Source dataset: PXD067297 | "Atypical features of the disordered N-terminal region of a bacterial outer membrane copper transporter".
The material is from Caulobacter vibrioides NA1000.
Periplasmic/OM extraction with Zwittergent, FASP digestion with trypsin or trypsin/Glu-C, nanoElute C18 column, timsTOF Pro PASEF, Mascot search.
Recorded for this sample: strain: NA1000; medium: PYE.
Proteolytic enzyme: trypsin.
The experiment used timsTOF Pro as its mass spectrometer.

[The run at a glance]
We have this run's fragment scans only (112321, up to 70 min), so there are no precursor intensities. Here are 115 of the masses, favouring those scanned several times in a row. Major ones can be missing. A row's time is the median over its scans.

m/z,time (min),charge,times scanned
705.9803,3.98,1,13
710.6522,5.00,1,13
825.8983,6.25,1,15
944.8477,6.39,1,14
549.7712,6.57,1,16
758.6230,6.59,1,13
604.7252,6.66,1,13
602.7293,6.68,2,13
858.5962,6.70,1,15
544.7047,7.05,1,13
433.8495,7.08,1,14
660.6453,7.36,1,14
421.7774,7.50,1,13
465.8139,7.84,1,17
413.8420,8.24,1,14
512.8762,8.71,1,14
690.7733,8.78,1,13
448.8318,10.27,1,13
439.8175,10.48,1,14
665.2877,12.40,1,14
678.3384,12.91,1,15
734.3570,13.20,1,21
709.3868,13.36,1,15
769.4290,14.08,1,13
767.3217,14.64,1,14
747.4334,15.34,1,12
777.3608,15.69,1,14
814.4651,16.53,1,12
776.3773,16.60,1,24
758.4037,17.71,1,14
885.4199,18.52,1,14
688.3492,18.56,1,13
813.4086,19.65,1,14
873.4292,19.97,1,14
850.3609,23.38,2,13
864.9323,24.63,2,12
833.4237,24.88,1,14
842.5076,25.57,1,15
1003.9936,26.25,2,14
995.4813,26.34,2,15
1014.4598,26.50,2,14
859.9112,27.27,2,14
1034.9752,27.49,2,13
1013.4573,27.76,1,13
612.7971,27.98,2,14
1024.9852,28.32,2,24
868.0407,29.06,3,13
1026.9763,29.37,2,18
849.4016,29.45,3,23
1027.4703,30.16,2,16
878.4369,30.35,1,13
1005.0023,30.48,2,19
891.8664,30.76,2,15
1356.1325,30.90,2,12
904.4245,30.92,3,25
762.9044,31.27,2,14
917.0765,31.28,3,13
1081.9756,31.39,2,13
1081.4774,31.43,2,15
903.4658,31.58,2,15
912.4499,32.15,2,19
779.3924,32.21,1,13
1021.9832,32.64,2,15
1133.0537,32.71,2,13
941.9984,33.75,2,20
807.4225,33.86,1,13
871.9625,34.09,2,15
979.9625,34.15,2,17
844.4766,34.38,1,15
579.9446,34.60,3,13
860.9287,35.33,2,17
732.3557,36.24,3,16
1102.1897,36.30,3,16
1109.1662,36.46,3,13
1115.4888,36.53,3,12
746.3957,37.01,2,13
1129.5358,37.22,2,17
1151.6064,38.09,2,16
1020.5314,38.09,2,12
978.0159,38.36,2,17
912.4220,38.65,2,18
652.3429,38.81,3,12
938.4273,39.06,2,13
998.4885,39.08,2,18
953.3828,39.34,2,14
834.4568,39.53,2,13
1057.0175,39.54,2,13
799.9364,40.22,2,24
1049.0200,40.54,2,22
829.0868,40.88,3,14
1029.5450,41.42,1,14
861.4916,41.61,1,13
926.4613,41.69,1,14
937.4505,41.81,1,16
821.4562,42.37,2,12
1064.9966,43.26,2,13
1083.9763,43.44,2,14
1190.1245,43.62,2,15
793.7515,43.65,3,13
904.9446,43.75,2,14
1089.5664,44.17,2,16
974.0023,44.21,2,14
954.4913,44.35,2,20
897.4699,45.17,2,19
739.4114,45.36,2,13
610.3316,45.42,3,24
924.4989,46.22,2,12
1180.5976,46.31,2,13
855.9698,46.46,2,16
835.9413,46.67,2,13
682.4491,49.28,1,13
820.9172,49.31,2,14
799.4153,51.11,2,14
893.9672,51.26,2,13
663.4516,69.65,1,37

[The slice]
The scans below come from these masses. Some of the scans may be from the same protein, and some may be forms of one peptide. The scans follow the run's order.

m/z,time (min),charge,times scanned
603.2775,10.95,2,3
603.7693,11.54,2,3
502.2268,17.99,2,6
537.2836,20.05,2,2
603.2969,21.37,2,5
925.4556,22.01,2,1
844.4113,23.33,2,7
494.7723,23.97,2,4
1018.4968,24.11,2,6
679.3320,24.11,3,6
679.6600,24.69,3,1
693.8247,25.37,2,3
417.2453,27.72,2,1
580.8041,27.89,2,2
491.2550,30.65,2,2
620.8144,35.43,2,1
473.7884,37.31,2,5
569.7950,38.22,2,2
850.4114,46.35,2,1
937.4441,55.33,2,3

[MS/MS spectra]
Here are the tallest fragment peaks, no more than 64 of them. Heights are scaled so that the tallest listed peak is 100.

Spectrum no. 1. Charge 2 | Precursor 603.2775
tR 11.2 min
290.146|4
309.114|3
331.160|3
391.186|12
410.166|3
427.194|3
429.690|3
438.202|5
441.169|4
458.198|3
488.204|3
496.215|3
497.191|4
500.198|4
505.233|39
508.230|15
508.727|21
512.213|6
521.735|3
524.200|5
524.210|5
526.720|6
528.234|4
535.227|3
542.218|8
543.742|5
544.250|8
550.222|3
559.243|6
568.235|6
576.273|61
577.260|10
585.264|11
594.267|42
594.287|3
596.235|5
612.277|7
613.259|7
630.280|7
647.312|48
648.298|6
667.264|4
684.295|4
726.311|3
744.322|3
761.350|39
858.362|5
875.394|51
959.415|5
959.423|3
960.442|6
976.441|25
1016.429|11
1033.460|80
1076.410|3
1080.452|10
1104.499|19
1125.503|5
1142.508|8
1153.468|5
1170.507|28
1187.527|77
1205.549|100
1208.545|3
Rank 1: TAGTNNAANTDR 0.99
Protein: TonB-dependent outer membrane channel HutA (hutA, A0A0H3CA06)
Identified fragments: 290.146 (y2) | 391.186 (y3) | 505.233 (y4) | 576.273 (y5) | 647.312 (y6) | 761.350 (y7) | 875.394 (y8) | 438.202 (y8 2+) | 976.441 (y9) | 1033.460 (y10) | 1104.499 (y11) | 331.160 (b4) | 559.243 (b6) | 630.280 (b7) | 488.204 (y4-NH3) | 744.322 (y7-NH3) | 858.362 (y8-NH3) | 429.690 (y8-NH3 2+) | 959.415 (y9-NH3) | 1016.429 (y10-NH3) | 508.230 (y10-H2O 2+) | 508.727 (y10-NH3 2+) | 543.742 (y11-H2O 2+) | 427.194 (b5-H2O) | 542.218 (b6-NH3) | 612.277 (b7-H2O) | 613.259 (b7-NH3) | 684.295 (b8-NH3) | 594.267 (precursor-H2O 2+) | 1205.549 (precursor)

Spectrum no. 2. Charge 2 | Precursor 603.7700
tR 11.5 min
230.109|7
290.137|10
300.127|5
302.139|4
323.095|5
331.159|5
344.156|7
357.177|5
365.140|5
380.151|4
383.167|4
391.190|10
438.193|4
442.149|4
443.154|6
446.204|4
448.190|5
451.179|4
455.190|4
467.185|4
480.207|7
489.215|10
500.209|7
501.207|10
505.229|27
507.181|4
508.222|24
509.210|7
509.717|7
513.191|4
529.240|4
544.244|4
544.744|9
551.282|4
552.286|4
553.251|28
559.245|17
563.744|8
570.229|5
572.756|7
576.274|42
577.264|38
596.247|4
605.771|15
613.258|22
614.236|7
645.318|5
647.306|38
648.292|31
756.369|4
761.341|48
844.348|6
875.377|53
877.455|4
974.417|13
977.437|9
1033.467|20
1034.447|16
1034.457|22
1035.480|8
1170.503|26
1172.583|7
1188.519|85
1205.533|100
Relative to scan 1, the neutral mass is about 0.98 Da heavier. The peaks in common include that scan's b4, y3, y4, y5, y6 and y7. Moved by the same mass: scan 1's y9 to 977.437, y10 to 1034.447.
Rank 1: TAGTN[Deamidated]NAANTDR 0.85; alternatively another sequence or form 0.15
Protein: TonB-dependent outer membrane channel HutA (hutA, A0A0H3CA06)
Identified fragments: 391.190 (y3) | 505.229 (y4) | 576.274 (y5) | 647.306 (y6) | 761.341 (y7) | 977.437 (y9) | 489.215 (y9 2+) | 1034.447 (y10) | 553.251 (y11 2+) | 230.109 (b3) | 331.159 (b4) | 559.245 (y5-NH3) | 480.207 (y9-H2O 2+) | 509.210 (y10-NH3 2+) | 544.244 (y11-H2O 2+) | 544.744 (y11-NH3 2+) | 613.258 (b7-H2O) | 614.236 (b7-NH3)

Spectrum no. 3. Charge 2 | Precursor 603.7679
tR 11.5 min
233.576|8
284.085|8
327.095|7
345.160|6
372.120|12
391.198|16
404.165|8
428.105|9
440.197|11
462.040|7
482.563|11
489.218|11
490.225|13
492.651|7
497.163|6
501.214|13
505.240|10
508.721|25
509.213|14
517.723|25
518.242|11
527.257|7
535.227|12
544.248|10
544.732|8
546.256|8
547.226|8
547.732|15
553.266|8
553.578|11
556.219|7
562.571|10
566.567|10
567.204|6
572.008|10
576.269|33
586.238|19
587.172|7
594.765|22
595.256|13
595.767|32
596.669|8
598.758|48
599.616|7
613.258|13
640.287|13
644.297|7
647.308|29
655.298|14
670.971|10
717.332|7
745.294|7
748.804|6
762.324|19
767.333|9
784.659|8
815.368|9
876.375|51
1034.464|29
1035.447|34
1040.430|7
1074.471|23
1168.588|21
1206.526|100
Same precursor as scan 2 and at about the same time. A modification may sit on another residue here, which would move the fragments between the two sites. Recurring here: that scan's y3, y4, y5, y6, y9 2+ and y10.
Rank 1: TAGTNN[Deamidated]AANTDR 0.95
Protein: TonB-dependent outer membrane channel HutA (hutA, A0A0H3CA06)
Identified fragments: 391.198 (y3) | 505.240 (y4) | 576.269 (y5) | 647.308 (y6) | 762.324 (y7) | 876.375 (y8) | 489.218 (y9 2+) | 1034.464 (y10) | 517.723 (y10 2+) | 508.721 (y10-H2O 2+) | 509.213 (y10-NH3 2+) | 544.248 (y11-H2O 2+) | 544.732 (y11-NH3 2+) | 613.258 (b7-H2O) | 594.765 (precursor-H2O 2+) | 595.256 (precursor-NH3 2+) | 1206.526 (precursor)

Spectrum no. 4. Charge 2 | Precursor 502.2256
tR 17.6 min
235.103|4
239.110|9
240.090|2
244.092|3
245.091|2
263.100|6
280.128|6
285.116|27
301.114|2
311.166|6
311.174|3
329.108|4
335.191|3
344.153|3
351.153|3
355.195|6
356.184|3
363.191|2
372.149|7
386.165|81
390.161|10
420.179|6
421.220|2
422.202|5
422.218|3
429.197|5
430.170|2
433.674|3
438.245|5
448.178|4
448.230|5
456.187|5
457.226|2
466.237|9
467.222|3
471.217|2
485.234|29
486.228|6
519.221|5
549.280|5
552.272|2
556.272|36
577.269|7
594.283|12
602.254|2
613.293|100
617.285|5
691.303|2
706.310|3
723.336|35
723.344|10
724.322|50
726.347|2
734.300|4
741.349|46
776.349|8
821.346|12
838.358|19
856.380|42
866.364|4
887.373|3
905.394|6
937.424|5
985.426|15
Rank 1: FDQGAVTHE 0.99
Protein: TonB-dependent outer membrane channel HutA (hutA, A0A0H3CA06)
Identified fragments: 285.116 (y2) | 386.165 (y3) | 485.234 (y4) | 556.272 (y5) | 613.293 (y6) | 741.349 (y7) | 263.100 (b2) | 448.178 (b4) | 519.221 (b5) | 856.380 (b8) | 467.222 (y4-H2O) | 723.344 (y7-H2O) | 724.322 (y7-NH3) | 838.358 (y8-H2O) | 245.091 (b2-H2O) | 430.170 (b4-H2O) | 420.179 (b8-NH3 2+) | 235.103 (a2) | 244.092 (internal-DQ) | 301.114 (internal-DQG) | 372.149 (internal-DQGA)

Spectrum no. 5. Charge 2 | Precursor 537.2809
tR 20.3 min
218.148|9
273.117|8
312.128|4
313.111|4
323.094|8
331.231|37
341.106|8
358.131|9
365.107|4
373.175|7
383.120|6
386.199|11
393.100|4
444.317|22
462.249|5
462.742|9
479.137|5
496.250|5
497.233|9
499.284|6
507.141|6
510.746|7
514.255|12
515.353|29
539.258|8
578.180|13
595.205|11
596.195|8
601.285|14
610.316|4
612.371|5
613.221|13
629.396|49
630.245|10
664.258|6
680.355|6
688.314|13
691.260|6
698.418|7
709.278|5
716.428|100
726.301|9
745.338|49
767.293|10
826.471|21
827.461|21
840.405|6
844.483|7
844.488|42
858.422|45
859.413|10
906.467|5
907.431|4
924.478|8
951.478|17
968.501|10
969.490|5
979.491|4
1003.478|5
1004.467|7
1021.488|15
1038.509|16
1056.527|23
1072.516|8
Rank 1: DNQSNAILAK 0.99
Protein: TonB-dependent outer membrane channel HutA (hutA, A0A0H3CA06)
Identified fragments: 218.148 (y2) | 331.231 (y3) | 444.317 (y4) | 515.353 (y5) | 629.396 (y6) | 716.428 (y7) | 844.488 (y8) | 358.131 (b3) | 630.245 (b6) | 612.371 (y6-NH3) | 698.418 (y7-H2O) | 826.471 (y8-H2O) | 827.461 (y8-NH3) | 341.106 (b3-NH3) | 613.221 (b6-NH3) | 726.301 (b7-NH3) | 273.117 (internal-SNA) | 386.199 (internal-SNAI)

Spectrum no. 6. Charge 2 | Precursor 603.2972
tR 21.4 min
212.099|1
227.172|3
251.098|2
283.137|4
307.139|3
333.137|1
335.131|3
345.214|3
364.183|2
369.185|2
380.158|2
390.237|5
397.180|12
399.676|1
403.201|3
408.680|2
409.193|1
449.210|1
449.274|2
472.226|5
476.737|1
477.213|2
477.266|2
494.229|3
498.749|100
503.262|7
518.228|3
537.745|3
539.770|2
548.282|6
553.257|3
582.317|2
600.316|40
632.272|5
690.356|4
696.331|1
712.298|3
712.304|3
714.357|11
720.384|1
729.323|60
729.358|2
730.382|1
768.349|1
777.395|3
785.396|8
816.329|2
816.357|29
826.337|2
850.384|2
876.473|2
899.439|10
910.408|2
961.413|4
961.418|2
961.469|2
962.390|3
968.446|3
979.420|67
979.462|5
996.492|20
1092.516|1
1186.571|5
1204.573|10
Rank 1: LIYSPNDNNR 0.99
Protein: TonB-dependent outer membrane channel HutA (hutA, A0A0H3CA06)
Identified fragments: 403.201 (y3) | 518.228 (y4) | 632.272 (y5) | 729.323 (y6) | 816.357 (y7) | 408.680 (y7 2+) | 979.420 (y8) | 1092.516 (y9) | 227.172 (b2) | 390.237 (b3) | 477.266 (b4) | 712.304 (y6-NH3) | 399.676 (y7-H2O 2+) | 961.413 (y8-H2O) | 962.390 (y8-NH3) | 537.745 (y9-H2O 2+) | 449.274 (a4) | 364.183 (internal-IYS)

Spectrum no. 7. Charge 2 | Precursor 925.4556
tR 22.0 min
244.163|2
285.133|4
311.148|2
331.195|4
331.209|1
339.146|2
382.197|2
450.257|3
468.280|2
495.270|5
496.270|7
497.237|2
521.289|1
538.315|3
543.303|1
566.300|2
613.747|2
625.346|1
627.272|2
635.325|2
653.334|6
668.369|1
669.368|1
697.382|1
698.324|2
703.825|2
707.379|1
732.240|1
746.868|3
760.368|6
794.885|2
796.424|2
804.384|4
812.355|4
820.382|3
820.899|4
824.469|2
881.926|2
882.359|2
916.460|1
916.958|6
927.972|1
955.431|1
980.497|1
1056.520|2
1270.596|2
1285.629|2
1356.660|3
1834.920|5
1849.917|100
Rank 1: PLFHASAAGQSDSHLSPK 0.99
Protein: TonB-dependent outer membrane channel HutA (hutA, A0A0H3CA06)
Identified fragments: 244.163 (y2) | 331.195 (y3) | 668.369 (y6) | 746.868 (y15 2+) | 820.382 (y16 2+) | 495.270 (b4) | 566.300 (b5) | 653.334 (b6) | 980.497 (b10) | 703.825 (b14 2+) | 760.368 (b15 2+) | 635.325 (b6-H2O) | 794.885 (b16-H2O 2+) | 625.346 (a6) | 916.460 (precursor-H2O 2+) | 916.958 (precursor-NH3 2+) | 1849.917 (precursor)

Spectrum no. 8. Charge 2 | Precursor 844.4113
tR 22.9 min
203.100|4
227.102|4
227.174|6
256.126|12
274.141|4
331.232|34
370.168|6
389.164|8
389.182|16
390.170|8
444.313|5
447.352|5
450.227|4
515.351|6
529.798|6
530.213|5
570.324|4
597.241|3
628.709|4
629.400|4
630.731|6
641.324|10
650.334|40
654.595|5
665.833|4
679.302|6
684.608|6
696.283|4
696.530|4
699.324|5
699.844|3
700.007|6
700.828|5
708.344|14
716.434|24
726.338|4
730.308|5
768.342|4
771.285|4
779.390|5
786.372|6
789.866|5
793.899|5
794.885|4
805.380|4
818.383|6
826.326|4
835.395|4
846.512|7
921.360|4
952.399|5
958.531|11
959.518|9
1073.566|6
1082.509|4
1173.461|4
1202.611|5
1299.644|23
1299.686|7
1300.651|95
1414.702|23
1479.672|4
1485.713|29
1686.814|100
Compared with scan 5, the neutral mass is about 614.26 Da heavier. Shared peaks include scan 5's y3, y4, y5, y6 and y7.
Rank 1: TTAN[Deamidated]PEDNQSNAILAK 0.99
Protein: TonB-dependent outer membrane channel HutA (hutA, A0A0H3CA06)
Identified fragments: 331.232 (y3) | 444.313 (y4) | 515.351 (y5) | 629.400 (y6) | 716.434 (y7) | 958.531 (y9) | 1073.566 (y10) | 1202.611 (y11) | 1299.644 (y12) | 650.334 (y12 2+) | 1414.702 (y13) | 1485.713 (y14) | 793.899 (y15 2+) | 203.100 (b2) | 274.141 (b3) | 389.164 (b4) | 1173.461 (b11) | 641.324 (y12-H2O 2+) | 699.324 (y13-NH3 2+) | 256.126 (b3-H2O) | 597.241 (b6-H2O) | 826.326 (b8-H2O) | 835.395 (precursor-H2O 2+)

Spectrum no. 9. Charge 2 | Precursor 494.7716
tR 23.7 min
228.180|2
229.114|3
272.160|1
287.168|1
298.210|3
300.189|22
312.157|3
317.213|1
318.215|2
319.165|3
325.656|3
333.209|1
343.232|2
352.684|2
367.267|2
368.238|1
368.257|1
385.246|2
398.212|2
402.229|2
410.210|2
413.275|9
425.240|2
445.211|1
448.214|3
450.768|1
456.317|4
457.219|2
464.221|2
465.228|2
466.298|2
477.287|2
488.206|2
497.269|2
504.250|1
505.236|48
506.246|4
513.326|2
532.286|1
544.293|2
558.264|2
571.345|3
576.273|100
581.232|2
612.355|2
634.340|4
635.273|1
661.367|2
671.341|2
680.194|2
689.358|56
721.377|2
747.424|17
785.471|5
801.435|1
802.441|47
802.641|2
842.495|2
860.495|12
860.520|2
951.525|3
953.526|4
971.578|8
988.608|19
Rank 1: SVLLAGQ[Deamidated]SGR 0.98
Protein: TonB-dependent outer membrane channel HutA (hutA, A0A0H3CA06)
Identified fragments: 448.214 (y4) | 505.236 (y5) | 576.273 (y6) | 689.358 (y7) | 802.441 (y8) | 300.189 (b3) | 413.275 (b4) | 488.206 (y5-NH3) | 558.264 (y6-H2O) | 671.341 (y7-H2O) | 466.298 (b5-H2O) | 298.210 (internal-LLA)

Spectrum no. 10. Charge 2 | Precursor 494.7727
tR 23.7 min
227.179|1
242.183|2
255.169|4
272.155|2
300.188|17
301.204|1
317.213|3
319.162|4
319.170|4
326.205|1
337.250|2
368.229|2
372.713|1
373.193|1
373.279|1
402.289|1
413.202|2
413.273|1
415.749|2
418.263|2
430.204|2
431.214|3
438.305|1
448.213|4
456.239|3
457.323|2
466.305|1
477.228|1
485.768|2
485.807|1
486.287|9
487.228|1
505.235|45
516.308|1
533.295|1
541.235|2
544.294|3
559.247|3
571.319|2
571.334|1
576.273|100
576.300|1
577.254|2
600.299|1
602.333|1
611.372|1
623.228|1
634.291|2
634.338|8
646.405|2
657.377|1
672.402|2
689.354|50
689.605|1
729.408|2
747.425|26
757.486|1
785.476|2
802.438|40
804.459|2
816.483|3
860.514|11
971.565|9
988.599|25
Same precursor as scan 9 and at about the same time. The peaks in common include that scan's b3, b4, y4, y5, y6, y7 and y8.
Rank 1: SVLLAGQ[Deamidated]SGR 0.99
Protein: TonB-dependent outer membrane channel HutA (hutA, A0A0H3CA06)
Identified fragments: 319.170 (y3) | 448.213 (y4) | 505.235 (y5) | 576.273 (y6) | 689.354 (y7) | 802.438 (y8) | 300.188 (b3) | 413.273 (b4) | 430.204 (y4-H2O) | 487.228 (y5-H2O) | 559.247 (y6-NH3) | 466.305 (b5-H2O) | 485.768 (precursor-H2O 2+)

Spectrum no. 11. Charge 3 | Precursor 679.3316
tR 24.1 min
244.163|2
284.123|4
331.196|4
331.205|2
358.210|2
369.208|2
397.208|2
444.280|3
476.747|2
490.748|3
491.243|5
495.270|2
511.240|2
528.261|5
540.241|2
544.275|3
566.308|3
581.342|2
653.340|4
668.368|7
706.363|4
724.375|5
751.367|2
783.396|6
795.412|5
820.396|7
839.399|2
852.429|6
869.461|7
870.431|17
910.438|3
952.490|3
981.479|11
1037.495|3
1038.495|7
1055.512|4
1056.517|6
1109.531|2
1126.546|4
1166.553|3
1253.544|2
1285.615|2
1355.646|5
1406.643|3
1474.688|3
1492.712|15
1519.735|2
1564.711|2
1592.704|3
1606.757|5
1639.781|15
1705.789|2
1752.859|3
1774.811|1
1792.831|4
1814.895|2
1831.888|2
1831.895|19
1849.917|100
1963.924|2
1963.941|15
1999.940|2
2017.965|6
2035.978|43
Against scan 7, the neutral mass is about 186.08 Da heavier. Recurring here: scan 7's y2, y3, y6 and y16 2+. Shifted by that mass: scan 7's b6 to 839.399 (b8 here), b10 to 1166.553 (b12 here).
Rank 1: ADPLFHASAAGQSDSHLSPK 0.99
Protein: TonB-dependent outer membrane channel HutA (hutA, A0A0H3CA06)
Identified fragments: 244.163 (y2) | 331.196 (y3) | 444.280 (y4) | 581.342 (y5) | 668.368 (y6) | 783.396 (y7) | 870.431 (y8) | 1055.512 (y10) | 528.261 (y10 2+) | 1126.546 (y11) | 1355.646 (y14) | 1492.712 (y15) | 1639.781 (y16) | 820.396 (y16 2+) | 1752.859 (y17) | 1849.917 (y18) | 284.123 (b3) | 397.208 (b4) | 544.275 (b5) | 839.399 (b8) | 910.438 (b9) | 981.479 (b10) | 491.243 (b10 2+) | 1038.495 (b11) | 1166.553 (b12) | 1592.704 (b16) | 1705.789 (b17) | 1792.831 (b18) | 852.429 (y8-H2O) | 490.748 (y9-H2O 2+) | 1037.495 (y10-H2O) | 1109.531 (y11-NH3) | 1474.688 (y15-H2O) | 1831.895 (y18-H2O) | 1774.811 (b18-H2O) | 1564.711 (a16) | 2035.978 (precursor) | 358.210 (internal-PLF) | 495.270 (internal-PLFH) | 566.308 (internal-PLFHA) | 653.340 (internal-PLFHAS)

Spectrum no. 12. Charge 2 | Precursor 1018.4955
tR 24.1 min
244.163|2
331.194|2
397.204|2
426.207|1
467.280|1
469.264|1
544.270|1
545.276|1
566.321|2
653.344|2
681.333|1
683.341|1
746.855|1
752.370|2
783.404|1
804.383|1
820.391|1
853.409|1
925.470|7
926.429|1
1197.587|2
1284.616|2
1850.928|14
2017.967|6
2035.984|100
Same neutral mass as scan 11, in a different charge state and at about the same time. The peaks in common include scan 11's b4, b5, y2, y3, y7 and y16 2+.
Rank 1: ADPLFHASAAGQSDSHLSPK 0.90
Protein: TonB-dependent outer membrane channel HutA (hutA, A0A0H3CA06)
Identified fragments: 244.163 (y2) | 331.194 (y3) | 783.404 (y7) | 1197.587 (y12) | 1284.616 (y13) | 746.855 (y15 2+) | 820.391 (y16 2+) | 925.470 (y18 2+) | 397.204 (b4) | 544.270 (b5) | 681.333 (b6) | 752.370 (b7) | 853.409 (b17 2+) | 2035.984 (precursor)

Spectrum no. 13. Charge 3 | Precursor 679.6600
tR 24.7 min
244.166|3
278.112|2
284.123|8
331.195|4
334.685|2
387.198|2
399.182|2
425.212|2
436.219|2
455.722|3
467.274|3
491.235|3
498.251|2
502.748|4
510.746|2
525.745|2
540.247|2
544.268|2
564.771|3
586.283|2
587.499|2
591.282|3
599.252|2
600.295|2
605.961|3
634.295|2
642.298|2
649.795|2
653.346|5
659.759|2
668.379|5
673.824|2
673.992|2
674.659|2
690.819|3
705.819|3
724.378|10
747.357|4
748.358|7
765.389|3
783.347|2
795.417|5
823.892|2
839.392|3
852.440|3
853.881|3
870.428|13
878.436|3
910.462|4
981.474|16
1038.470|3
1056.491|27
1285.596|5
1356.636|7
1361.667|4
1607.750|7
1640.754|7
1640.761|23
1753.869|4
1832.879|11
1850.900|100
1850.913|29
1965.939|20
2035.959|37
Relative to scan 12, the neutral mass is about 0.98 Da heavier. Recurring here: that scan's b5, y2 and y3. Shifted by that mass, divided by the ion's charge: that scan's b17 2+ to 853.881, y13 to 1285.596, y15 2+ to 747.357.
Rank 1: ADPLFHASAAGQ[Deamidated]SDSHLSPK 0.98
Protein: TonB-dependent outer membrane channel HutA (hutA, A0A0H3CA06)
Identified fragments: 244.166 (y2) | 331.195 (y3) | 668.379 (y6) | 334.685 (y6 2+) | 870.428 (y8) | 1056.491 (y10) | 1285.596 (y13) | 1356.636 (y14) | 747.357 (y15 2+) | 1640.761 (y16) | 1753.869 (y17) | 1850.900 (y18) | 1965.939 (y19) | 284.123 (b3) | 544.268 (b5) | 839.392 (b8) | 455.722 (b9 2+) | 981.474 (b10) | 491.235 (b10 2+) | 853.881 (b17 2+) | 765.389 (y7-H2O) | 1038.470 (y10-H2O) | 591.282 (y12-NH3 2+) | 634.295 (y13-H2O 2+) | 1832.879 (y18-H2O) | 510.746 (b11-H2O 2+) | 673.992 (precursor-NH3 3+) | 425.212 (internal-SHLS)

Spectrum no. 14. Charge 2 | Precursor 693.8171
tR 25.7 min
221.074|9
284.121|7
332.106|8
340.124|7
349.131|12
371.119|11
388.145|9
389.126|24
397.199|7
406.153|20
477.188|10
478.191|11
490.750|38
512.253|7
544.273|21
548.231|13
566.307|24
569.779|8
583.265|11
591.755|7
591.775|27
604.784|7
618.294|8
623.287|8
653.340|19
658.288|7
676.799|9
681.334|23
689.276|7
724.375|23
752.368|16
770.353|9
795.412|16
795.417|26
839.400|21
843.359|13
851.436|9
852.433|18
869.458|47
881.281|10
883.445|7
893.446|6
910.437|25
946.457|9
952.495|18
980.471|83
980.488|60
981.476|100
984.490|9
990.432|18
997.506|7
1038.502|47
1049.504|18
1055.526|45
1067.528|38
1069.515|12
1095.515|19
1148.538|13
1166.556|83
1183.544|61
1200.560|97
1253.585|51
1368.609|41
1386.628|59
Compared with scan 11, this peptide measures about 649.35 Da lighter. Recurring here: scan 11's b3, b4, b5, b8, b9, b10, b11 and b12. Moved by the same mass: scan 11's y8 to 221.074 (y2 here), y10 to 406.153 (y4 here), y11 to 477.188 (y5 here), y15 to 843.359 (y9 here), y16 to 990.432 (y10 here).
Rank 1: ADPLFHASAAGQSD 0.99
Protein: TonB-dependent outer membrane channel HutA (hutA, A0A0H3CA06)
Identified fragments: 221.074 (y2) | 349.131 (y3) | 406.153 (y4) | 477.188 (y5) | 548.231 (y6) | 843.359 (y9) | 990.432 (y10) | 1200.560 (y12) | 658.288 (y13 2+) | 284.121 (b3) | 397.199 (b4) | 544.273 (b5) | 681.334 (b6) | 752.368 (b7) | 839.400 (b8) | 910.437 (b9) | 981.476 (b10) | 1038.502 (b11) | 1166.556 (b12) | 1253.585 (b13) | 332.106 (y3-NH3) | 388.145 (y4-H2O) | 389.126 (y4-NH3) | 689.276 (y8-NH3) | 1183.544 (y12-NH3) | 591.775 (y12-H2O 2+) | 1148.538 (b12-H2O) | 618.294 (b13-H2O 2+) | 653.340 (a6) | 724.375 (a7) | 1386.628 (precursor) | 566.307 (internal-PLFHA)

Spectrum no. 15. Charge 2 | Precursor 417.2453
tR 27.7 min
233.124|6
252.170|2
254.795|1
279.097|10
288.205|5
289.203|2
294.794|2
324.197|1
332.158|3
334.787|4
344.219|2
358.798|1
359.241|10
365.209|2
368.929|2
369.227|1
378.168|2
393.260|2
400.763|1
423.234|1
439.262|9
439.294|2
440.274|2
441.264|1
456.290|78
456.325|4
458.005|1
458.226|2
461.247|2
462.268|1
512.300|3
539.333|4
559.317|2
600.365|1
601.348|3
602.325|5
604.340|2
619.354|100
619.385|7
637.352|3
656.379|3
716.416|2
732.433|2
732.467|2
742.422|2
Rank 1: TLYPALR 0.99
Protein: TonB-dependent outer membrane channel HutA (hutA, A0A0H3CA06)
Identified fragments: 288.205 (y2) | 359.241 (y3) | 456.290 (y4) | 619.354 (y5) | 732.433 (y6) | 439.262 (y4-NH3) | 602.325 (y5-NH3) | 332.158 (internal-YPA)

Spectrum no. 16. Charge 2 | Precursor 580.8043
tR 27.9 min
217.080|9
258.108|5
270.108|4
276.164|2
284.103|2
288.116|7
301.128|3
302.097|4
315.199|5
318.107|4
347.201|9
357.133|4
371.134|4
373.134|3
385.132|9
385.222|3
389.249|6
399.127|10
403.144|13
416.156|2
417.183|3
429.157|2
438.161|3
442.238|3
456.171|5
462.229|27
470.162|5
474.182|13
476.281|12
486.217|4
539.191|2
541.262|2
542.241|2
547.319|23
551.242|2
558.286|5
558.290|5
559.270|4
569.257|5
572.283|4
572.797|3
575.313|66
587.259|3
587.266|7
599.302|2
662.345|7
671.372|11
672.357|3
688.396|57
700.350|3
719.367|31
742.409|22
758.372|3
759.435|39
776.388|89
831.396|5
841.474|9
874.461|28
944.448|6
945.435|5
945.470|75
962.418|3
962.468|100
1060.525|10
Rank 1: VVWGGDASITR 0.99
Protein: TonB-dependent outer membrane channel HutA (hutA, A0A0H3CA06)
Identified fragments: 276.164 (y2) | 389.249 (y3) | 476.281 (y4) | 547.319 (y5) | 662.345 (y6) | 719.367 (y7) | 776.388 (y8) | 962.468 (y9) | 385.222 (b3) | 758.372 (y8-H2O) | 944.448 (y9-H2O) | 945.435 (y9-NH3) | 301.128 (internal-WGG) | 416.156 (internal-WGGD)

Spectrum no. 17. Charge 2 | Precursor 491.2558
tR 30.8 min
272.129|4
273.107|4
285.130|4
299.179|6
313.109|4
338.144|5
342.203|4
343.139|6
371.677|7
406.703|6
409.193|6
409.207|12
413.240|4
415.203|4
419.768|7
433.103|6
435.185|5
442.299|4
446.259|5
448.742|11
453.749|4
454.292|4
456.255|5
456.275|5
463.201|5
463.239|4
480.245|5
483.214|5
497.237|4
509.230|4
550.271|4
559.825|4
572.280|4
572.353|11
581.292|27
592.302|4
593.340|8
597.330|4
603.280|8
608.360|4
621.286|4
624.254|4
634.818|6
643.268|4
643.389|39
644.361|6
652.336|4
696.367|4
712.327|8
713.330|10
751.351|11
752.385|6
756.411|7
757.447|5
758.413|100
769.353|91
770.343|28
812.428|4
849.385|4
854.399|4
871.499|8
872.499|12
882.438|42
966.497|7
Rank 1: VIGMTAFDK 0.99
Protein: TonB-dependent outer membrane channel HutA (hutA, A0A0H3CA06)
Identified fragments: 409.207 (y3) | 480.245 (y4) | 581.292 (y5) | 712.327 (y6) | 769.353 (y7) | 882.438 (y8) | 435.185 (internal-TAFD)

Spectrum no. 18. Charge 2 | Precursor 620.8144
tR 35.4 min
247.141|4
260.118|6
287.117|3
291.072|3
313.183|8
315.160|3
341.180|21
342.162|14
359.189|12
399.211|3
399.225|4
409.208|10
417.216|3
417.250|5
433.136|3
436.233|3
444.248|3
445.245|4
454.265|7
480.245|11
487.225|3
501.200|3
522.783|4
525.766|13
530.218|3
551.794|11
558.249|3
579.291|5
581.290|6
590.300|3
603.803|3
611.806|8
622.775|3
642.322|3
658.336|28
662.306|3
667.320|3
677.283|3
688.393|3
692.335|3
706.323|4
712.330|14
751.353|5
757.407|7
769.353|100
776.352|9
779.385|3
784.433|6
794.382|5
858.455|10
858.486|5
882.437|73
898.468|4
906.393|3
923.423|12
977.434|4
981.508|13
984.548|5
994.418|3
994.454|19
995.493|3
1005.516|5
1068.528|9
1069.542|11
Relative to scan 17, the neutral mass is about 259.12 Da heavier. Shared peaks include that scan's y3, y4, y5, y6, y7 and y8.
Rank 1: ATSVIGMTAFDK 0.99
Protein: TonB-dependent outer membrane channel HutA (hutA, A0A0H3CA06)
Identified fragments: 409.208 (y3) | 480.245 (y4) | 581.290 (y5) | 712.330 (y6) | 769.353 (y7) | 882.437 (y8) | 981.508 (y9) | 1068.528 (y10) | 359.189 (b4) | 751.353 (y7-H2O) | 525.766 (y10-H2O 2+) | 341.180 (b4-H2O) | 454.265 (b5-H2O) | 642.322 (b7-H2O) | 611.806 (precursor-H2O 2+)

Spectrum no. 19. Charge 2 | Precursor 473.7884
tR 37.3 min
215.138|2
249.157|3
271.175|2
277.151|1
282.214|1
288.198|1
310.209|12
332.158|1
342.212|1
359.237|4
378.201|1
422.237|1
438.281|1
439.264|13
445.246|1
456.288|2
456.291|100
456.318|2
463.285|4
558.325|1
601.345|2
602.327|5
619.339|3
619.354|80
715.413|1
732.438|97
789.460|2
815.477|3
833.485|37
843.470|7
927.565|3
Relative to scan 15, the neutral mass is about 113.09 Da heavier. Recurring here: that scan's y3, y4, y5 and y6.
Rank 1: LTLYPALR 0.99
Protein: TonB-dependent outer membrane channel HutA (hutA, A0A0H3CA06)
Identified fragments: 359.237 (y3) | 456.291 (y4) | 619.354 (y5) | 732.438 (y6) | 833.485 (y7) | 215.138 (b2) | 271.175 (y2-NH3) | 342.212 (y3-NH3) | 438.281 (y4-H2O) | 439.264 (y4-NH3) | 602.327 (y5-NH3) | 715.413 (y6-NH3) | 815.477 (y7-H2O) | 310.209 (b3-H2O) | 249.157 (internal-LY-CO) | 277.151 (internal-LY) | 332.158 (internal-YPA) | 378.201 (internal-TLY) | 445.246 (internal-LYPA)

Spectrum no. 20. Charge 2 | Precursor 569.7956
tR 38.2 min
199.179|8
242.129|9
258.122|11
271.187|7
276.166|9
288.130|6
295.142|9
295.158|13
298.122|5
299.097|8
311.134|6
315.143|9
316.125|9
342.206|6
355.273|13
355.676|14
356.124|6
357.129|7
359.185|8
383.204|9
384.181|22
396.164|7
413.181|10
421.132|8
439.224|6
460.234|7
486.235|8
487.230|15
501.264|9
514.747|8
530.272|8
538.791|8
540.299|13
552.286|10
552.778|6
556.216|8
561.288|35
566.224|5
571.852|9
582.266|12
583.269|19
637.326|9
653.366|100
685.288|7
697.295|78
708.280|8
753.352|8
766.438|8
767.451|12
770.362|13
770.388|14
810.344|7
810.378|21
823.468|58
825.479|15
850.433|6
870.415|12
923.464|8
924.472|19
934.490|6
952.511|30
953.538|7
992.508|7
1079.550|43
Rank 1: WEGLLTYTR 0.99
Protein: TonB-dependent outer membrane channel HutA (hutA, A0A0H3CA06) (or a close relative)
Identified fragments: 276.166 (y2) | 439.224 (y3) | 653.366 (y5) | 766.438 (y6) | 823.468 (y7) | 952.511 (y8) | 316.125 (b2) | 486.235 (b4) | 934.490 (y8-H2O) | 298.122 (b2-H2O) | 288.130 (a2) | 561.288 (precursor-NH3 2+)

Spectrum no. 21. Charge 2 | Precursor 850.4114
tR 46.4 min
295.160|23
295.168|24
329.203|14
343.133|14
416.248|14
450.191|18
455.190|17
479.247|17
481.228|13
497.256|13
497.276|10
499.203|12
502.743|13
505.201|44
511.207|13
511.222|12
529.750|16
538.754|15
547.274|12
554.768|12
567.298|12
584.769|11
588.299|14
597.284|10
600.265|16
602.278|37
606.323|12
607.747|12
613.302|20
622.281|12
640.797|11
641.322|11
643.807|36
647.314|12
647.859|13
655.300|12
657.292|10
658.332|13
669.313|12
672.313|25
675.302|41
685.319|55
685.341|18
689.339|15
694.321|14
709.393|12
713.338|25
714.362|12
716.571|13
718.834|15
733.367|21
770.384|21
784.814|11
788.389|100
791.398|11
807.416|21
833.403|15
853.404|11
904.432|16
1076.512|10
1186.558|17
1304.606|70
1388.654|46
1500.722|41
Rank 1: FDGGQGLIDTAQTTLY 0.85; alternatively another sequence or form 0.15
Protein: TonB-dependent outer membrane channel HutA (hutA, A0A0H3CA06)
Identified fragments: 295.168 (y2) | 497.256 (y4) | 505.201 (b5) | 675.302 (b7) | 788.389 (b8) | 1304.606 (b13) | 479.247 (y4-H2O) | 657.292 (b7-H2O) | 770.384 (b8-H2O) | 1500.722 (b15-H2O) | 647.314 (a7)

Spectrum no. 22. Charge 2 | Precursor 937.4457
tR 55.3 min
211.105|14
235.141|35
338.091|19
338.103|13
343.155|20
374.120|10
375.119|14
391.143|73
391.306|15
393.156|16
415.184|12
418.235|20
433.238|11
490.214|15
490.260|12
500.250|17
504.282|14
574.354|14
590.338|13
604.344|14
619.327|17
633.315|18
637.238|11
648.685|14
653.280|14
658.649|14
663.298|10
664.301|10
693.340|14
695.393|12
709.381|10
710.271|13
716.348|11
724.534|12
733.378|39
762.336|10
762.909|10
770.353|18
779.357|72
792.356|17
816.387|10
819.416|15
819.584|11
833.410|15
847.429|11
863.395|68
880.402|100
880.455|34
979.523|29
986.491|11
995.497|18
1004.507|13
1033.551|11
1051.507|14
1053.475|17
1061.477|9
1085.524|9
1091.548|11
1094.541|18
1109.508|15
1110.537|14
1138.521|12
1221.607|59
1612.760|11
Rank 1: AFPTTDFTLGGLYVQDE 0.90
Protein: TonB-dependent outer membrane channel HutA (hutA, A0A0H3CA06)
Identified fragments: 391.143 (y3) | 490.214 (y4) | 653.280 (y5) | 880.402 (y8) | 1094.541 (y10) | 1051.507 (b10) | 1221.607 (b12) | 374.120 (y3-NH3) | 500.250 (b5-H2O) | 762.336 (b7-H2O) | 863.395 (b8-H2O) | 415.184 (internal-PTTD) | 504.282 (internal-LYVQ) | 663.298 (internal-PTTDFT)

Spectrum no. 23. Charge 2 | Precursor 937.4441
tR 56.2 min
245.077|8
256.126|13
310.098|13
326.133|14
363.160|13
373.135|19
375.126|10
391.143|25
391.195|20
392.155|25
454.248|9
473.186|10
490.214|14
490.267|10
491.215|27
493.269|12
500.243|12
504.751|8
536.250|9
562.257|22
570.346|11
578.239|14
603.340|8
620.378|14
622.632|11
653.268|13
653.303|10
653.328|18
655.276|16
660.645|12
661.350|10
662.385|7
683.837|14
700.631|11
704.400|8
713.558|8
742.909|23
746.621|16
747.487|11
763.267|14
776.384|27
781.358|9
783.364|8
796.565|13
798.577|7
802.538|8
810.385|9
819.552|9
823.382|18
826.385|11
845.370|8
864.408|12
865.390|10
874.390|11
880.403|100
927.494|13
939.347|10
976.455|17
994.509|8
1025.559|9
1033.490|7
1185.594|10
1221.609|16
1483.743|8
Same precursor as scan 22. Recurring here: scan 22's b12, y3, y4, y5 and y8.
Rank 1: AFPTTDFTLGGLYVQDE 0.90
Protein: TonB-dependent outer membrane channel HutA (hutA, A0A0H3CA06)
Identified fragments: 391.143 (y3) | 490.214 (y4) | 653.268 (y5) | 823.382 (y7) | 880.403 (y8) | 1221.609 (b12) | 1483.743 (b14) | 245.077 (y2-H2O) | 373.135 (y3-H2O) | 473.186 (y4-NH3) | 976.455 (y9-NH3) | 500.243 (b5-H2O) | 1033.490 (b10-H2O) | 391.195 (internal-YVQ)

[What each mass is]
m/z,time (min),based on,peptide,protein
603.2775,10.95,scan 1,TAGTNNAANTDR,hutA
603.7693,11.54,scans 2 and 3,TAGTNN[Deamidated]AANTDR,hutA
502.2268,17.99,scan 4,FDQGAVTHE,hutA
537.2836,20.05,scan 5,DNQSNAILAK,hutA
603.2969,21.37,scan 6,LIYSPNDNNR,hutA
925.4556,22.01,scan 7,PLFHASAAGQSDSHLSPK,hutA
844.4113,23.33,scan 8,TTAN[Deamidated]PEDNQSNAILAK,hutA
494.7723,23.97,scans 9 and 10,SVLLAGQ[Deamidated]SGR,hutA
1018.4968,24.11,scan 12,ADPLFHASAAGQSDSHLSPK,hutA
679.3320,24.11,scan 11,ADPLFHASAAGQSDSHLSPK,hutA
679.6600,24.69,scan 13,ADPLFHASAAGQ[Deamidated]SDSHLSPK,hutA
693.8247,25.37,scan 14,ADPLFHASAAGQSD,hutA
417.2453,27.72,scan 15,TLYPALR,hutA
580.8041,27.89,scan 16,VVWGGDASITR,hutA
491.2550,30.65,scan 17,VIGMTAFDK,hutA
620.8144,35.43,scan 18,ATSVIGMTAFDK,hutA
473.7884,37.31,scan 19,LTLYPALR,hutA
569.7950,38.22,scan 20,WEGLLTYTR,hutA (or a close relative)
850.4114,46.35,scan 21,FDGGQGLIDTAQTTLY,hutA
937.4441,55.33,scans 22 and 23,AFPTTDFTLGGLYVQDE,hutA

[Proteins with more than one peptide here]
- Scans 1, 2, 3, 4, 5, 6, 7, 8, 9, 10, 11, 12, 13, 14, 15, 16, 17, 18, 19, 20, 21, 22 and 23: 17 peptides of TonB-dependent outer membrane channel HutA (hutA, A0A0H3CA06). These scans cover residues 206-224, 232-269, 296-307, 319-334, 375-394, 414-430, 436-443 and 453-472 of its 733 residues. 1 of the peptides could also come from a close relative.